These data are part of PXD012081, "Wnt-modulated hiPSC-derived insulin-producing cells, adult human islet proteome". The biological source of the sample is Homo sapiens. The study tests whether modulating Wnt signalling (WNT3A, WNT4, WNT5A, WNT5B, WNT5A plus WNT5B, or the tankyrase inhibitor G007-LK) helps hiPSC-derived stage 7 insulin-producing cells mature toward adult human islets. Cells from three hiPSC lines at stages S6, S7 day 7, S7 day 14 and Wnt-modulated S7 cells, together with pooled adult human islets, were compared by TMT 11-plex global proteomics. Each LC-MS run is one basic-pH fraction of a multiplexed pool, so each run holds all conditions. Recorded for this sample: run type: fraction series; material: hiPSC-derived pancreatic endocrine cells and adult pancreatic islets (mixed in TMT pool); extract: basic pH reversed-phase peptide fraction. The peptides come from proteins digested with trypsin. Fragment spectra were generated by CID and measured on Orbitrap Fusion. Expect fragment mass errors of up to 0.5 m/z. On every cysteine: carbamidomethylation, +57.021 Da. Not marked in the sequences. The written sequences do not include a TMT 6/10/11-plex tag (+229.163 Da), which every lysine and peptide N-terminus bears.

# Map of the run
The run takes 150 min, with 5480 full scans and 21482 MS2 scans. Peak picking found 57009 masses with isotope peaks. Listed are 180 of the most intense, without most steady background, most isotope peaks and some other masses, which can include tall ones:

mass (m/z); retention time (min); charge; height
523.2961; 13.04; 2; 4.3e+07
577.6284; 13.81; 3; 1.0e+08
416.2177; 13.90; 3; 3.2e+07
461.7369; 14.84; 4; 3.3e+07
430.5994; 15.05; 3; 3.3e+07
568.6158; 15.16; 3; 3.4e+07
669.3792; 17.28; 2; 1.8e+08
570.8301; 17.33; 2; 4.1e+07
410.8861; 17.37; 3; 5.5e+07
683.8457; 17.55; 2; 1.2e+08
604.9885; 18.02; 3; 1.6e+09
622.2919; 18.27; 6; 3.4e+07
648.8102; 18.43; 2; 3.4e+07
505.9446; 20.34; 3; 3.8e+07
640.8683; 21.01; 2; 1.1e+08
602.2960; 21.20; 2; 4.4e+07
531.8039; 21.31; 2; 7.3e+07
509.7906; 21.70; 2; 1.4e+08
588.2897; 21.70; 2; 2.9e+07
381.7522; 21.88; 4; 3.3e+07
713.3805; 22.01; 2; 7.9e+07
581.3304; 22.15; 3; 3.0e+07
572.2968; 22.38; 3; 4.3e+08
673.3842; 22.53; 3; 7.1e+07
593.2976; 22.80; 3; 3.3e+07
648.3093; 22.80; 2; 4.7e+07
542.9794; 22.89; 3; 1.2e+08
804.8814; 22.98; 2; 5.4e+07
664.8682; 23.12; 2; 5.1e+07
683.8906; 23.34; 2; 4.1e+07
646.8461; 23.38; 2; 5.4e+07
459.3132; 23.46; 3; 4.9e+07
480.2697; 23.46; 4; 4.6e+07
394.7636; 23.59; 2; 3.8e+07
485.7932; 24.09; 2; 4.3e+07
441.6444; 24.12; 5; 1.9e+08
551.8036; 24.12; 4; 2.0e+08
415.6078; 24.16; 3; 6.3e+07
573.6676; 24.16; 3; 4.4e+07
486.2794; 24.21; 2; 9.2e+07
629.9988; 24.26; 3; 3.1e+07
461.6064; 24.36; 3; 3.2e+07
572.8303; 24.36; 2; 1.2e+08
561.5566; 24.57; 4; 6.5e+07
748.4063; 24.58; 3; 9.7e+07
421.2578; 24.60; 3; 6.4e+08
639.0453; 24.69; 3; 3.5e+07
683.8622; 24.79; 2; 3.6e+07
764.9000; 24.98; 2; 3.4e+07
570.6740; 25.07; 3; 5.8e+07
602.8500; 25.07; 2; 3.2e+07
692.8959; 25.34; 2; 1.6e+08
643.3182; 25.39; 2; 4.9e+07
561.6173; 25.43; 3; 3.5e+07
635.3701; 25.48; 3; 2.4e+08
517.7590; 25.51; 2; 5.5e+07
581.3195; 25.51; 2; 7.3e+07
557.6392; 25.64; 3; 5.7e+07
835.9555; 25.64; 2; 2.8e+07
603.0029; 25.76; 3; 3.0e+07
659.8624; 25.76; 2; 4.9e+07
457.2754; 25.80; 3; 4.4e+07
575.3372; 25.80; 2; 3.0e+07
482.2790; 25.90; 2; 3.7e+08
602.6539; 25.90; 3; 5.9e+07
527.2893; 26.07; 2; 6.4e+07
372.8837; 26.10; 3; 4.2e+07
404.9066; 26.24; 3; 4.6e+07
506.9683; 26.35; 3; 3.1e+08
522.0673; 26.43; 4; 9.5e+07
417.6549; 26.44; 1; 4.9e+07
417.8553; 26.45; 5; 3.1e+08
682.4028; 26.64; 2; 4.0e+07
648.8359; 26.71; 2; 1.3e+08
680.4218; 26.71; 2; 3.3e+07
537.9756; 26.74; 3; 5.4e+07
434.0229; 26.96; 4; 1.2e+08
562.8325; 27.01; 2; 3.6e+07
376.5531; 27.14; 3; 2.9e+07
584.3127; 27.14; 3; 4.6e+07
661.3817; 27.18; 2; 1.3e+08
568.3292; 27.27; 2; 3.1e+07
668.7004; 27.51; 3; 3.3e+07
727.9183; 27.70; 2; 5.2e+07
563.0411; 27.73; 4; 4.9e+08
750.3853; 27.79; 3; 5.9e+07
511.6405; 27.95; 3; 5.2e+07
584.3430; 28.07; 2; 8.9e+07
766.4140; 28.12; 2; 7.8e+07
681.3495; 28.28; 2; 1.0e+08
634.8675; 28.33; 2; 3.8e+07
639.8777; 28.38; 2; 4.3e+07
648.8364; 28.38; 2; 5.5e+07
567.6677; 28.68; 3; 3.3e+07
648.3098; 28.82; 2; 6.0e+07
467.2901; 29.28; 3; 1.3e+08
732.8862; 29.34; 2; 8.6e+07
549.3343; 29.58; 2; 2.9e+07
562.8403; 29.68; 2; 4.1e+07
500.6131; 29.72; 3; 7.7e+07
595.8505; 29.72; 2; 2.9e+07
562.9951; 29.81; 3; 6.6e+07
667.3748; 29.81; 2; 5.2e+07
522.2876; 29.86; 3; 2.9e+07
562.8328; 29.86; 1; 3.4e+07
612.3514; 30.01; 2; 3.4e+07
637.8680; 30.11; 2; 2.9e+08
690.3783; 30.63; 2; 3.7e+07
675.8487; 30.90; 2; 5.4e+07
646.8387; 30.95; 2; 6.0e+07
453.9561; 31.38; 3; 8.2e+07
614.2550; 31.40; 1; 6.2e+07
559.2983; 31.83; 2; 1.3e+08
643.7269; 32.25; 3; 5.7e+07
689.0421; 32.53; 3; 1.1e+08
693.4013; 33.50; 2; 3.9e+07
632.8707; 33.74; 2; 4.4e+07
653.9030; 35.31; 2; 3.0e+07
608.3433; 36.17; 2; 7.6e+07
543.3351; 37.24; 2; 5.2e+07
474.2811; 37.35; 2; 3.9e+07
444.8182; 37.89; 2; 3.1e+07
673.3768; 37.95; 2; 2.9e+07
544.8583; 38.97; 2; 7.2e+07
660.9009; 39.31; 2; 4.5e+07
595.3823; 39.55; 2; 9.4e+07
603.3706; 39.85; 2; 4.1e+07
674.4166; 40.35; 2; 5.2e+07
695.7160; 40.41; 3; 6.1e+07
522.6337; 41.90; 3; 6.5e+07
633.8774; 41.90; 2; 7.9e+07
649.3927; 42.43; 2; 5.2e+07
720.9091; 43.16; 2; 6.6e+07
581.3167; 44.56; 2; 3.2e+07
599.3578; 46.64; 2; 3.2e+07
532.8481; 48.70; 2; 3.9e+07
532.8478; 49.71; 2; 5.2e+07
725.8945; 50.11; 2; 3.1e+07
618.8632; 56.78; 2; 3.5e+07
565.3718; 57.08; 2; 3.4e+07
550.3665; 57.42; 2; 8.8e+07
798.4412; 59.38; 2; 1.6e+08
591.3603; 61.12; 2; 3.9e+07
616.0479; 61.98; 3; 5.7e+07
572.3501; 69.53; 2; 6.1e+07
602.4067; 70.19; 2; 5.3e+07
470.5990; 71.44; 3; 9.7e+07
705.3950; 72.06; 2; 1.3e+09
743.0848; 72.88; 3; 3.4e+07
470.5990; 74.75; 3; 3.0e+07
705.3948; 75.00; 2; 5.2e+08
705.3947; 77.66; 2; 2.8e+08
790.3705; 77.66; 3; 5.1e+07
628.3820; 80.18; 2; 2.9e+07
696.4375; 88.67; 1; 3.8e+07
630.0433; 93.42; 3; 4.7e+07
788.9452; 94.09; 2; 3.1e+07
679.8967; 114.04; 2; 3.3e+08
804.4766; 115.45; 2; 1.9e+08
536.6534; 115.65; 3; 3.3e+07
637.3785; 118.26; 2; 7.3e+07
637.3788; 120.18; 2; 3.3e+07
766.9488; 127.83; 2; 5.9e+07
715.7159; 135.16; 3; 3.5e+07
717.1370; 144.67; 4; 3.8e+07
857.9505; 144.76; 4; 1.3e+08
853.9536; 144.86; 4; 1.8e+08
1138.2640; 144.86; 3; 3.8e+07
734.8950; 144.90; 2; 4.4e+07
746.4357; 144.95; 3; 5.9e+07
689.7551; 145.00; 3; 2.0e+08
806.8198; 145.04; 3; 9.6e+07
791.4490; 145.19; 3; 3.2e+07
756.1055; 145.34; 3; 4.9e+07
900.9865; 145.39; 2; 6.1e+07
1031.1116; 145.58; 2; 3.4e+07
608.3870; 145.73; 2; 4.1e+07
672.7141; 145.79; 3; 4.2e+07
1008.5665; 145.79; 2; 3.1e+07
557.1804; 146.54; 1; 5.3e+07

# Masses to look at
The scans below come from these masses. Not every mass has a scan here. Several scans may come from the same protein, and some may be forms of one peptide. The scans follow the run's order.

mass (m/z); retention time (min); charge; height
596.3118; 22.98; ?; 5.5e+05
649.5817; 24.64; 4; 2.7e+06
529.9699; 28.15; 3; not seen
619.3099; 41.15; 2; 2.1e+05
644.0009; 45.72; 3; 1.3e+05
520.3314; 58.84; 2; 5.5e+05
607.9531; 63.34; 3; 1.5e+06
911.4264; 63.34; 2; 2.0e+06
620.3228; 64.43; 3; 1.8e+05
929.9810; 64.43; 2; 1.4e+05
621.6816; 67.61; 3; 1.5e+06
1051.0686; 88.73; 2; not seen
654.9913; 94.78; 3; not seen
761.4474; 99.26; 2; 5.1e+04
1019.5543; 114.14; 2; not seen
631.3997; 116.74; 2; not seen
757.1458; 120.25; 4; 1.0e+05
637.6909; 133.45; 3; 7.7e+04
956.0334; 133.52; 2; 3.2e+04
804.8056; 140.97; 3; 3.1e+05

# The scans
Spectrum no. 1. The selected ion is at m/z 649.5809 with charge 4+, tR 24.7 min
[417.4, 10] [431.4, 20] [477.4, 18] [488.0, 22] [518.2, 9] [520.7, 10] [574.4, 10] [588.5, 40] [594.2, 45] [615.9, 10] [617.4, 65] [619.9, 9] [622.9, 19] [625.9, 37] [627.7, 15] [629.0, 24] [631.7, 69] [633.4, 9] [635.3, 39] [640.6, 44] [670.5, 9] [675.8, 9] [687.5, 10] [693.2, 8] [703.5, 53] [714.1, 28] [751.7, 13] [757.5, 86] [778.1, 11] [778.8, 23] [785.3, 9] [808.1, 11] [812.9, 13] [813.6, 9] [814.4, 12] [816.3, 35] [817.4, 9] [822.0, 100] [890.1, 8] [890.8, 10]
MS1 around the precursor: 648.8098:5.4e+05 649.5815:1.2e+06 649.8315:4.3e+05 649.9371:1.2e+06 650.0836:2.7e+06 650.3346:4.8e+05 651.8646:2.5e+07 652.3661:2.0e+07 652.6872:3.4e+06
Explained peaks: 822.0 -> y13++; 703.5 -> b4; 594.2 -> y14+++; 816.3 -> b5; 714.1 -> y11++; 629.0 -> b9++; 778.8 -> y12++; 477.4 -> b6++; 890.8 -> y14++; 574.4 -> b3; 817.4 -> b5 iso1; 670.5 -> y10++
Shortlist:
* TNEEIHSESYNKGEISSGR (0.99)
From: Biorientation of chromosomes in cell division protein 1-like 1 (BOD1L1, Q8NFC6)

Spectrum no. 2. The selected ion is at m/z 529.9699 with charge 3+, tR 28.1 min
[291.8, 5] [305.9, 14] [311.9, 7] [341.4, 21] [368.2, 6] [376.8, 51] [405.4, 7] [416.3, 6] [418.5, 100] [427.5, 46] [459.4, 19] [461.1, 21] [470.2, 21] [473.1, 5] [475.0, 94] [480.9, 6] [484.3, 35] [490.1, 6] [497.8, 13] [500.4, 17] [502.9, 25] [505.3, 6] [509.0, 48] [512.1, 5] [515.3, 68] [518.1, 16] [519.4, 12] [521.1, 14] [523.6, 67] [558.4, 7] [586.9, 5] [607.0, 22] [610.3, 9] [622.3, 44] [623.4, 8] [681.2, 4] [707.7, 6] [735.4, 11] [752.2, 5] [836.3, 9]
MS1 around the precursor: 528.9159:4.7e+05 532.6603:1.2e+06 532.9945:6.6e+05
Explained peaks: 418.5 -> b7-H2O++ or y5++; 475.0 -> b8-H2O++; 376.8 -> b6++; 427.5 -> b7++; 622.3 -> y3; 607.0 -> b10++; 341.4 -> b5++; 305.9 -> b4++; 735.4 -> y4; 836.3 -> y5; 610.3 -> b4; 623.4 -> y3 iso1; 558.4 -> y8++; 311.9 -> y3++; 505.3 -> y2-H2O; 416.3 -> b2; 480.9 -> y7-H2O++; 490.1 -> y7++; 473.1 -> b3; 586.9 -> y9++; 752.2 -> b6; 681.2 -> b5
Shortlist:
* ADGHAATLVM[Oxidation]K (0.99)
From: Conserved oligomeric Golgi complex subunit 7 (COG7, P83436)

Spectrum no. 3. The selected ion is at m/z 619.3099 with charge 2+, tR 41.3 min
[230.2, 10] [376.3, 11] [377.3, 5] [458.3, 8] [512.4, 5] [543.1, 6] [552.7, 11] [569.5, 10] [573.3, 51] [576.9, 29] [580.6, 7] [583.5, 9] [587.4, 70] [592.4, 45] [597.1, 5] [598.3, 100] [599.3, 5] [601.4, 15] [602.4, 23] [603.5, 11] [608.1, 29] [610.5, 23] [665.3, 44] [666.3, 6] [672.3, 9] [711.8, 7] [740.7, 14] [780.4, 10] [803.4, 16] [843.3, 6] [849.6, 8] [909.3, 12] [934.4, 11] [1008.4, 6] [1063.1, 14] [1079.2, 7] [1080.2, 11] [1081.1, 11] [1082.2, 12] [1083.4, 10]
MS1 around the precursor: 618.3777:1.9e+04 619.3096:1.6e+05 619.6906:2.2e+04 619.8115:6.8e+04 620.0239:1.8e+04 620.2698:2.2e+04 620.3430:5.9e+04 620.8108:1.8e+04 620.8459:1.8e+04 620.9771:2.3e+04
Explained peaks: 573.3 -> b3; 665.3 -> y5; 610.5 -> precursor-H2O++; 803.4 -> b5; 909.3 -> y7; 934.4 -> b6; 780.4 -> y6; 672.3 -> b4; 458.3 -> b2; 666.3 -> y5 iso1
Shortlist:
* VEDVMMER (0.99)
From: Laminin subunit beta-1 (LAMB1, P07942)

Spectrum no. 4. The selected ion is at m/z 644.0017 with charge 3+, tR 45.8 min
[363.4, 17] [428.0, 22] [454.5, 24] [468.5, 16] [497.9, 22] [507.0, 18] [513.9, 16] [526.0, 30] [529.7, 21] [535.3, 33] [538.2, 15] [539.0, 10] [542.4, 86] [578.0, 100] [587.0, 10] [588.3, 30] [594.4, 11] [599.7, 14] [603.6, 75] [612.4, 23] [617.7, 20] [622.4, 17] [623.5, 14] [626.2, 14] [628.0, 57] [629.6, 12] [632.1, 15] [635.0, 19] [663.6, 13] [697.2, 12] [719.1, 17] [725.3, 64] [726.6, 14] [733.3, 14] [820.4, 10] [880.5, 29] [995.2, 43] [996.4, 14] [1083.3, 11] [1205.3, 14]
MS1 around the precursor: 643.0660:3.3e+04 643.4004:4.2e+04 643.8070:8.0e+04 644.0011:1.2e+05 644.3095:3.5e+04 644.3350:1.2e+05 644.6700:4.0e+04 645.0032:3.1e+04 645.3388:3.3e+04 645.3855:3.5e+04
Explained peaks: 603.6 -> y10++; 725.3 -> b4; 995.2 -> y8; 526.0 -> b7++; 588.3 -> b3; 880.5 -> y7; 363.4 -> b4++; 468.5 -> b6++; 733.3 -> y6; 996.4 -> y8 iso1; 599.7 -> b8++; 663.6 -> b9++ or y11-NH3++; 594.4 -> y10-H2O++
Shortlist:
* ETQHPIDFETSLQR (0.90)
From: PH and SEC7 domain-containing protein 3 (PSD3, Q9NYI0)

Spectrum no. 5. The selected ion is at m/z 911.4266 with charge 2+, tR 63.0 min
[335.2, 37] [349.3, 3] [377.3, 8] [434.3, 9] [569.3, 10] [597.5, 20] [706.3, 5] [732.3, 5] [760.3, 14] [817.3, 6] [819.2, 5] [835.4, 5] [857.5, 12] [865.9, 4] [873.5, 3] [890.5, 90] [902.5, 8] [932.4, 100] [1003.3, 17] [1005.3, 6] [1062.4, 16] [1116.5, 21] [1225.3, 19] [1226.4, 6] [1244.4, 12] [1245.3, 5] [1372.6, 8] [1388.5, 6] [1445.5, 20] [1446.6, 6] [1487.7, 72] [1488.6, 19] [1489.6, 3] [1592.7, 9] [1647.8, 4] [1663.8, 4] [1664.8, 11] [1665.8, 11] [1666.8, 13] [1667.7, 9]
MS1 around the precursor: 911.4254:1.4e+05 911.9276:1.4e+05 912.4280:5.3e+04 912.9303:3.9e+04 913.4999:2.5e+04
Explained peaks: 932.4 -> b6; 890.5 -> y7; 1487.7 -> b11; 335.2 -> y2; 1116.5 -> b8; 597.5 -> b3; 1445.5 -> y12; 1488.6 -> b11 iso1; 1225.3 -> y10; 1003.3 -> b7; 1062.4 -> y9; 760.3 -> b4; 1244.4 -> b9; 569.3 -> a3; 434.3 -> b2; 902.5 -> precursor-H2O++; 377.3 -> b1; 1372.6 -> b10; 1388.5 -> y11; 1005.3 -> y8; 1446.6 -> y12 iso1; 817.3 -> b5; 706.3 -> y5; 819.2 -> y6; 732.3 -> a4; 1245.3 -> b9 iso1; 1647.8 -> b12; 349.3 -> a1; 873.5 -> y7-NH3
Shortlist:
* FGYYGDALQQDCR (0.99)
From: Laminin subunit beta-1 (LAMB1, P07942)

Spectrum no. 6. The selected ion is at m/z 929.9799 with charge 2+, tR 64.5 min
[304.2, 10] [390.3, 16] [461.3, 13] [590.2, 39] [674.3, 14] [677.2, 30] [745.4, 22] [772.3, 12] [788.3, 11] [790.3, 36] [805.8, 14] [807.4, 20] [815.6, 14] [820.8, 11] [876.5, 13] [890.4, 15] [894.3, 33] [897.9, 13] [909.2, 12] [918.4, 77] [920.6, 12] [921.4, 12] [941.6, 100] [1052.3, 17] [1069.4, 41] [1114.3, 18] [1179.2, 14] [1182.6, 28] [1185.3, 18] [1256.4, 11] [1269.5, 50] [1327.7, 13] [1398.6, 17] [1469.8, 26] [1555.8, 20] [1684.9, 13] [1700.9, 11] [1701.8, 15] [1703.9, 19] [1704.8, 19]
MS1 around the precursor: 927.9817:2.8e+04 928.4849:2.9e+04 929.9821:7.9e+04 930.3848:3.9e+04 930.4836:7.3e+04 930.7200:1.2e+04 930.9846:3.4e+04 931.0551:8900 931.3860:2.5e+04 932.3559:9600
Explained peaks: 941.6 -> y9; 918.4 -> b6; 1269.5 -> y12; 1069.4 -> y10; 590.2 -> b3; 790.3 -> b5; 677.2 -> b4; 1182.6 -> y11; 1469.8 -> y14; 745.4 -> y7; 1555.8 -> b13; 1114.3 -> b8; 1185.3 -> b9; 1052.3 -> y10-NH3; 1398.6 -> y13; 390.3 -> b1; 890.4 -> a6; 674.3 -> y6; 1684.9 -> b14; 1327.7 -> b11; 461.3 -> b2; 772.3 -> b5-H2O; 1256.4 -> b10; 304.2 -> y2
Shortlist:
* CAESLQPVAAAVEER (0.99)
From: Biorientation of chromosomes in cell division protein 1-like 1 (BOD1L1, Q8NFC6)

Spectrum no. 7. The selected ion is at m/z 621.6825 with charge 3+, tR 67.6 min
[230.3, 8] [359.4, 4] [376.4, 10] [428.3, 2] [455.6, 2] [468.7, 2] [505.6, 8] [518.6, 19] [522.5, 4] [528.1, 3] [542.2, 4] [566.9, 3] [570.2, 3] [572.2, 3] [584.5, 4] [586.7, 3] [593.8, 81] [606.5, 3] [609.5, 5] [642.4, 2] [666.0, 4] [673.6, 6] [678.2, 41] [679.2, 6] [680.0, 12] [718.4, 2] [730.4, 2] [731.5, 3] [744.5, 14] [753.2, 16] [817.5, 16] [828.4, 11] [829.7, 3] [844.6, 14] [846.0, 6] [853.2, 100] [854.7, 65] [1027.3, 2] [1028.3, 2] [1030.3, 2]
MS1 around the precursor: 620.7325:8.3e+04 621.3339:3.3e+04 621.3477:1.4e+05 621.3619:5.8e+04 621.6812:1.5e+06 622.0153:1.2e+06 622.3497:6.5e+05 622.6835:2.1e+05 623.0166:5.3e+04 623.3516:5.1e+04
Explained peaks: 593.8 -> y11-H2O++ or y11-NH3++; 744.5 -> b12++; 844.6 -> b14++; 572.2 -> b9++; 566.9 -> y10++; 730.4 -> b5
Shortlist:
* RSGEAVISNTSRLSR at M+1 (0.55)
From: PH-interacting protein (PHIP, Q8WWQ0), if the peptide is right

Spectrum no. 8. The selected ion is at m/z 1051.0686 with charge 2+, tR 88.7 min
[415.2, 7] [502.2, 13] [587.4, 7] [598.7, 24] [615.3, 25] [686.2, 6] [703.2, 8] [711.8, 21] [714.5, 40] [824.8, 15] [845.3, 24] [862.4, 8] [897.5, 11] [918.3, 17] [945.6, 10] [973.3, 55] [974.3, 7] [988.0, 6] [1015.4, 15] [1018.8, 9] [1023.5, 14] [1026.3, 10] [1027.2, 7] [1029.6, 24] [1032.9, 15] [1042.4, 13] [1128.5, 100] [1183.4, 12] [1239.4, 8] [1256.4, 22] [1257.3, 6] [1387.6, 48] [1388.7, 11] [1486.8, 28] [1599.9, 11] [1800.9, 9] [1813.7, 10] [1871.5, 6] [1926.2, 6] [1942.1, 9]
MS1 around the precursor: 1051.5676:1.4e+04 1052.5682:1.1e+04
Explained peaks: 1128.5 -> y10; 973.3 -> b7; 1387.6 -> y12; 714.5 -> b5; 1486.8 -> y13; 615.3 -> b4; 845.3 -> b6; 1256.4 -> y11; 918.3 -> y8; 502.2 -> b3; 1183.4 -> b9; 1388.7 -> y12 iso1; 1599.9 -> y14; 1813.7 -> b15; 945.6 -> a7; 1800.9 -> y16; 1239.4 -> y11-NH3; 703.2 -> y6; 974.3 -> b7 iso1; 415.2 -> b2; 587.4 -> a4; 1257.3 -> y11 iso1
Shortlist:
* ANSLVMQPISQSQAEIR (0.99)
From: Putative pre-mRNA-splicing factor ATP-dependent RNA helicase DHX32 (DHX32, Q7L7V1)

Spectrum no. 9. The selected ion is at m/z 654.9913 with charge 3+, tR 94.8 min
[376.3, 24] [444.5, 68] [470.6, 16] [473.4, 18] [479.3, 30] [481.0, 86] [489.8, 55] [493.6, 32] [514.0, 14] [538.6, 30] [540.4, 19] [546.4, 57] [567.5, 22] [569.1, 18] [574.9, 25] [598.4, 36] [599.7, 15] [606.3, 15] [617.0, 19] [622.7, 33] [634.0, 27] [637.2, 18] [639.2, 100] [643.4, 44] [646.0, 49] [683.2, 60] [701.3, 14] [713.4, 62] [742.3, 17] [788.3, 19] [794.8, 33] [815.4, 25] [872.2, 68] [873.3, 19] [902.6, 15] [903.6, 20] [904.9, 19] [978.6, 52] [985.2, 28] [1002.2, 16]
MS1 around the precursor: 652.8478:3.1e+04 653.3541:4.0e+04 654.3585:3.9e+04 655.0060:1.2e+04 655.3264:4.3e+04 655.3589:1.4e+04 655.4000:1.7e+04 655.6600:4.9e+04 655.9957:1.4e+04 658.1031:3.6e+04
Explained peaks: 872.2 -> y7; 713.4 -> b10++; 546.4 -> b7++; 978.6 -> b6; 794.8 -> b11++; 493.6 -> y8++; 538.6 -> y4; 815.4 -> y6; 574.9 -> b8++; 873.3 -> y7 iso1; 701.3 -> y5
Shortlist:
* VETCCVIGNYYSLR (0.90)
From: Cell division cycle protein 23 homolog (CDC23, Q9UJX2)

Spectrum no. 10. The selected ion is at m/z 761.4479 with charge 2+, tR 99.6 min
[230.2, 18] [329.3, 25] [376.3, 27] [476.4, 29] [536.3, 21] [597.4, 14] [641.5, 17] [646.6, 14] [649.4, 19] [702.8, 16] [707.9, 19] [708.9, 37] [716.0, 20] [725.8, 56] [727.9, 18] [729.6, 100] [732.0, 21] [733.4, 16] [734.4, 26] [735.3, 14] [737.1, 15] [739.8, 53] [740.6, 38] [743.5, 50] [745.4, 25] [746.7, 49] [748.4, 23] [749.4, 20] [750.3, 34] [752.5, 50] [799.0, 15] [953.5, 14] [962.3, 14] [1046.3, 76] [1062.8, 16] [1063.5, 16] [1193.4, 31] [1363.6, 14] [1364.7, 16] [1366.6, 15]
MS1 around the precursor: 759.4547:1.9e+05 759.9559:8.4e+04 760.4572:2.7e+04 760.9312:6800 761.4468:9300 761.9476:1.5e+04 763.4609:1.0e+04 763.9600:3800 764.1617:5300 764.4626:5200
Explained peaks: 1046.3 -> y7; 752.5 -> precursor-H2O++; 1193.4 -> y8; 476.4 -> b2; 376.3 -> y1; 329.3 -> b1; 748.4 -> y4; 536.3 -> y2; 649.4 -> y3; 597.4 -> y8++
Shortlist:
* VFPSNVICK (0.99)
From: F-box DNA helicase 1 (FBH1, Q8NFZ0)

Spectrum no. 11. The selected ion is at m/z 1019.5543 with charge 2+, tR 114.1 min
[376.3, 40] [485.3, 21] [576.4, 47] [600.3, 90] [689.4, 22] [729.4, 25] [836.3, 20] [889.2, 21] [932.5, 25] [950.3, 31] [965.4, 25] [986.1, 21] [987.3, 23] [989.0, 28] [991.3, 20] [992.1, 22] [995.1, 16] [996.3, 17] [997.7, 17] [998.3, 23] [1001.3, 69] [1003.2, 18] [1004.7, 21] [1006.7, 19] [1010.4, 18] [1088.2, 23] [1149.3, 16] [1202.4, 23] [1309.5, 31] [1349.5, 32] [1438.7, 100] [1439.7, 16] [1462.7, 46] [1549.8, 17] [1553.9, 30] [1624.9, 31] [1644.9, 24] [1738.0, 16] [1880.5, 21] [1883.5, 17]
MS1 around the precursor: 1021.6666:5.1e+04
Explained peaks: 1438.7 -> y10; 600.3 -> b4; 576.4 -> y3; 1462.7 -> b11; 376.3 -> y1; 1349.5 -> b10; 950.3 -> y6; 1309.5 -> y9; 1624.9 -> y12; 1553.9 -> y11; 729.4 -> b5; 932.5 -> y6-H2O; 1644.9 -> b13-H2O; 1202.4 -> b9; 689.4 -> y4; 485.3 -> b3; 889.2 -> b6; 836.3 -> y5; 1010.4 -> precursor-H2O++; 1549.8 -> b12; 1738.0 -> y13; 1439.7 -> y10 iso1
Shortlist:
* AIAN[Deamidated]ECQANFISIK (0.99)
From: Transitional endoplasmic reticulum ATPase (VCP, P55072)

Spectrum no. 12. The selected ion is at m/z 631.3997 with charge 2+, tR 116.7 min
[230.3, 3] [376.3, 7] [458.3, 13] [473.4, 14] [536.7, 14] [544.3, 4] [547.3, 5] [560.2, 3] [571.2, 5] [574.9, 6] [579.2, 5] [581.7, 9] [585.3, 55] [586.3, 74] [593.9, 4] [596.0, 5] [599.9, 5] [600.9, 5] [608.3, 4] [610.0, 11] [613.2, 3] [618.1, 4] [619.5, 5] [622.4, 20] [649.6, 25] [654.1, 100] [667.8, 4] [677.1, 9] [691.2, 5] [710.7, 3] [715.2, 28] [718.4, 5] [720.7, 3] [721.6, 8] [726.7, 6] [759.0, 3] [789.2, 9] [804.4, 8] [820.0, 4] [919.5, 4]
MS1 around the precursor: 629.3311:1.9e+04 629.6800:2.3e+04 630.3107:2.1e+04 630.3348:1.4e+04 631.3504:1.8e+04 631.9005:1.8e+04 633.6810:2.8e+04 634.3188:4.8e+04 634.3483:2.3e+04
Explained peaks: 622.4 -> precursor-H2O++; 473.4 -> y2; 458.3 -> b2; 789.2 -> b5; 804.4 -> y5; 376.3 -> y1; 691.2 -> y4; 571.2 -> b3; 718.4 -> b4; 544.3 -> y3; 919.5 -> y6
Shortlist:
* LDIFAPK (0.80)
* IDIFPAK (0.10)
The fragments do not clearly separate these candidates.
From: Solute carrier family 35 member E3 (SLC35E3, Q7Z769), if the peptide is right

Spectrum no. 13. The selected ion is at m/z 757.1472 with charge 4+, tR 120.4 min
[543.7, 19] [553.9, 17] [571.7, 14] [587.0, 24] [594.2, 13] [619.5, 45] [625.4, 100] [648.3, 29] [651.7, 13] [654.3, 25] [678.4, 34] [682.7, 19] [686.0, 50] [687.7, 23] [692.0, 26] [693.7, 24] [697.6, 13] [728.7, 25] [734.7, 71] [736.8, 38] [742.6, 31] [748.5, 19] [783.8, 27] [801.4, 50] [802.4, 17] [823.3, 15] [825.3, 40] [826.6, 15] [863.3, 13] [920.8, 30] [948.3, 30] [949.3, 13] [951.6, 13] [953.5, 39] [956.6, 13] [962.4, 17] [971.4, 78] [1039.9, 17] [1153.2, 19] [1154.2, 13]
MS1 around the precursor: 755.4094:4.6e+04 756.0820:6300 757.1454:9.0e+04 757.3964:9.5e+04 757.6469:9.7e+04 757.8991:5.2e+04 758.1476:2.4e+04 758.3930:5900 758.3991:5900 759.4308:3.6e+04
Explained peaks: 625.4 -> b12+++; 734.7 -> b15+++; 801.4 -> b5; 825.3 -> y7; 953.5 -> y8; 678.4 -> y6; 742.6 -> y17+++; 920.8 -> y14++; 692.0 -> b14+++; 654.3 -> b4-H2O or b13+++; 1039.9 -> y16++; 802.4 -> b5 iso1; 823.3 -> y19+++; 863.3 -> y13++
Shortlist:
* ISELEFHTDKVDSIQFSNTSNR (0.99)
From: PH-interacting protein (PHIP, Q8WWQ0)

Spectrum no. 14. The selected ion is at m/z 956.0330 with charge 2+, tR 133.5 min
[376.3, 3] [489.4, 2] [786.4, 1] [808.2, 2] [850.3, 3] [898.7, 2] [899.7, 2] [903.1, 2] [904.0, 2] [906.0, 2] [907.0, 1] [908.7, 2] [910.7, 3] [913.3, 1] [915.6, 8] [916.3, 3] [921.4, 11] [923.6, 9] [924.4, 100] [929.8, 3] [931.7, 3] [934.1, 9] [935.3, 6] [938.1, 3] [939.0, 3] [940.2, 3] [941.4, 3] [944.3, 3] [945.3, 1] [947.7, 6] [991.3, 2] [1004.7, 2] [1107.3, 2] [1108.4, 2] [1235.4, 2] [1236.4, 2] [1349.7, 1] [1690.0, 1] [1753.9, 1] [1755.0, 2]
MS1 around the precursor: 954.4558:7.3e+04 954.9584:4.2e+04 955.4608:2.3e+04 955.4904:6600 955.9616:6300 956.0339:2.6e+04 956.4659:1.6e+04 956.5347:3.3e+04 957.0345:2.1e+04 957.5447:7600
Explained peaks: 947.7 -> precursor-NH3++; 944.3 -> y6; 376.3 -> y1; 945.3 -> y6 iso1
Shortlist:
* WM[Oxidation]IQYNNLNLK (0.90)
From: C-1-tetrahydrofolate synthase, cytoplasmic (MTHFD1, P11586)

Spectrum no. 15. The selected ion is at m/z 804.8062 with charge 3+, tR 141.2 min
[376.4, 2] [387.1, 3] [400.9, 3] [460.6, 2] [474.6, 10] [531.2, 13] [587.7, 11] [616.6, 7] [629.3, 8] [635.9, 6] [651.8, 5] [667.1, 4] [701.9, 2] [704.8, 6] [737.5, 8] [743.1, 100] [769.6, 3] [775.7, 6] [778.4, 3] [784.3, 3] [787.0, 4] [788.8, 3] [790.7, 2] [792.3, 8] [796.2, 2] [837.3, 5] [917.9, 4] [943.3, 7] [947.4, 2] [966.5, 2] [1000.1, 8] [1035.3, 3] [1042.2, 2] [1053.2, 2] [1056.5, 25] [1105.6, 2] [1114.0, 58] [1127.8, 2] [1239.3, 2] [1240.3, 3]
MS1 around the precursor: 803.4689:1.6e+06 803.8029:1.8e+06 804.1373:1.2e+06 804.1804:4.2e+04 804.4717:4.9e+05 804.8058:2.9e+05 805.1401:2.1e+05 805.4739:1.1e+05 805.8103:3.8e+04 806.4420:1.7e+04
Explained peaks: 743.1 -> b16+++; 1114.0 -> b16++; 1056.5 -> b15++; 531.2 -> b5++; 587.7 -> b6++; 474.6 -> b4++; 1000.1 -> b14++; 943.3 -> b13++; 837.3 -> b11++; 400.9 -> b3++; 701.9 -> b9++; 947.4 -> b4
Shortlist:
* KNVFIIGATNRPDIIDPA (0.99)
From: Transitional endoplasmic reticulum ATPase (VCP, P55072)

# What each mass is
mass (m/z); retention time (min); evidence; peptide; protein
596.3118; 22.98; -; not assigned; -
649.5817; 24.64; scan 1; TNEEIHSESYNKGEISSGR; BOD1L1
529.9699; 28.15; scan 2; ADGHAATLVM[Oxidation]K; COG7
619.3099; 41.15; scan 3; VEDVMMER; LAMB1
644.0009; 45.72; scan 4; ETQHPIDFETSLQR; PSD3
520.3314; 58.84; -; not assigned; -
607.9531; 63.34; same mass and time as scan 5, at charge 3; FGYYGDALQQDCR; LAMB1
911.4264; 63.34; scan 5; FGYYGDALQQDCR; LAMB1
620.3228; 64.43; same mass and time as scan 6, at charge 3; CAESLQPVAAAVEER; BOD1L1
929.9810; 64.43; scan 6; CAESLQPVAAAVEER; BOD1L1
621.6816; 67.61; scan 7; RSGEAVISNTSRLSR at M+1 (uncertain); PHIP, if the peptide is right
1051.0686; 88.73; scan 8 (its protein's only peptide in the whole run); ANSLVMQPISQSQAEIR; DHX32 (rests on one peptide)
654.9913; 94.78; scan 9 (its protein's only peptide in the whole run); VETCCVIGNYYSLR; CDC23 (rests on one peptide)
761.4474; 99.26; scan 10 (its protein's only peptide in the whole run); VFPSNVICK; FBH1 (rests on one peptide)
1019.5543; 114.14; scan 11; AIAN[Deamidated]ECQANFISIK; VCP
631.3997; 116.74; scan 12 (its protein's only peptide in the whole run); LDIFAPK (uncertain); SLC35E3, if the peptide is right (rests on one peptide)
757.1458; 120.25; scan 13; ISELEFHTDKVDSIQFSNTSNR; PHIP
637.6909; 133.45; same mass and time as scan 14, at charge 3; WM[Oxidation]IQYNNLNLK; MTHFD1
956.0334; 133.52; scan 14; WM[Oxidation]IQYNNLNLK; MTHFD1
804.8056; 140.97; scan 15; KNVFIIGATNRPDIIDPA; VCP

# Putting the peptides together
- Scans 1 and 6: 2 peptides of Biorientation of chromosomes in cell division protein 1-like 1 (BOD1L1, Q8NFC6). These scans cover residues 2164-2178 and 2724-2742 of its 3051 residues.
- Scans 3 and 5: 2 peptides of Laminin subunit beta-1 (LAMB1, P07942). These scans cover residues 1014-1026 and 1356-1363 of its 1786 residues.
- Scans 11 and 15: 2 peptides of Transitional endoplasmic reticulum ATPase (VCP, P55072). These scans cover residues 530-543 and 615-632 of its 806 residues.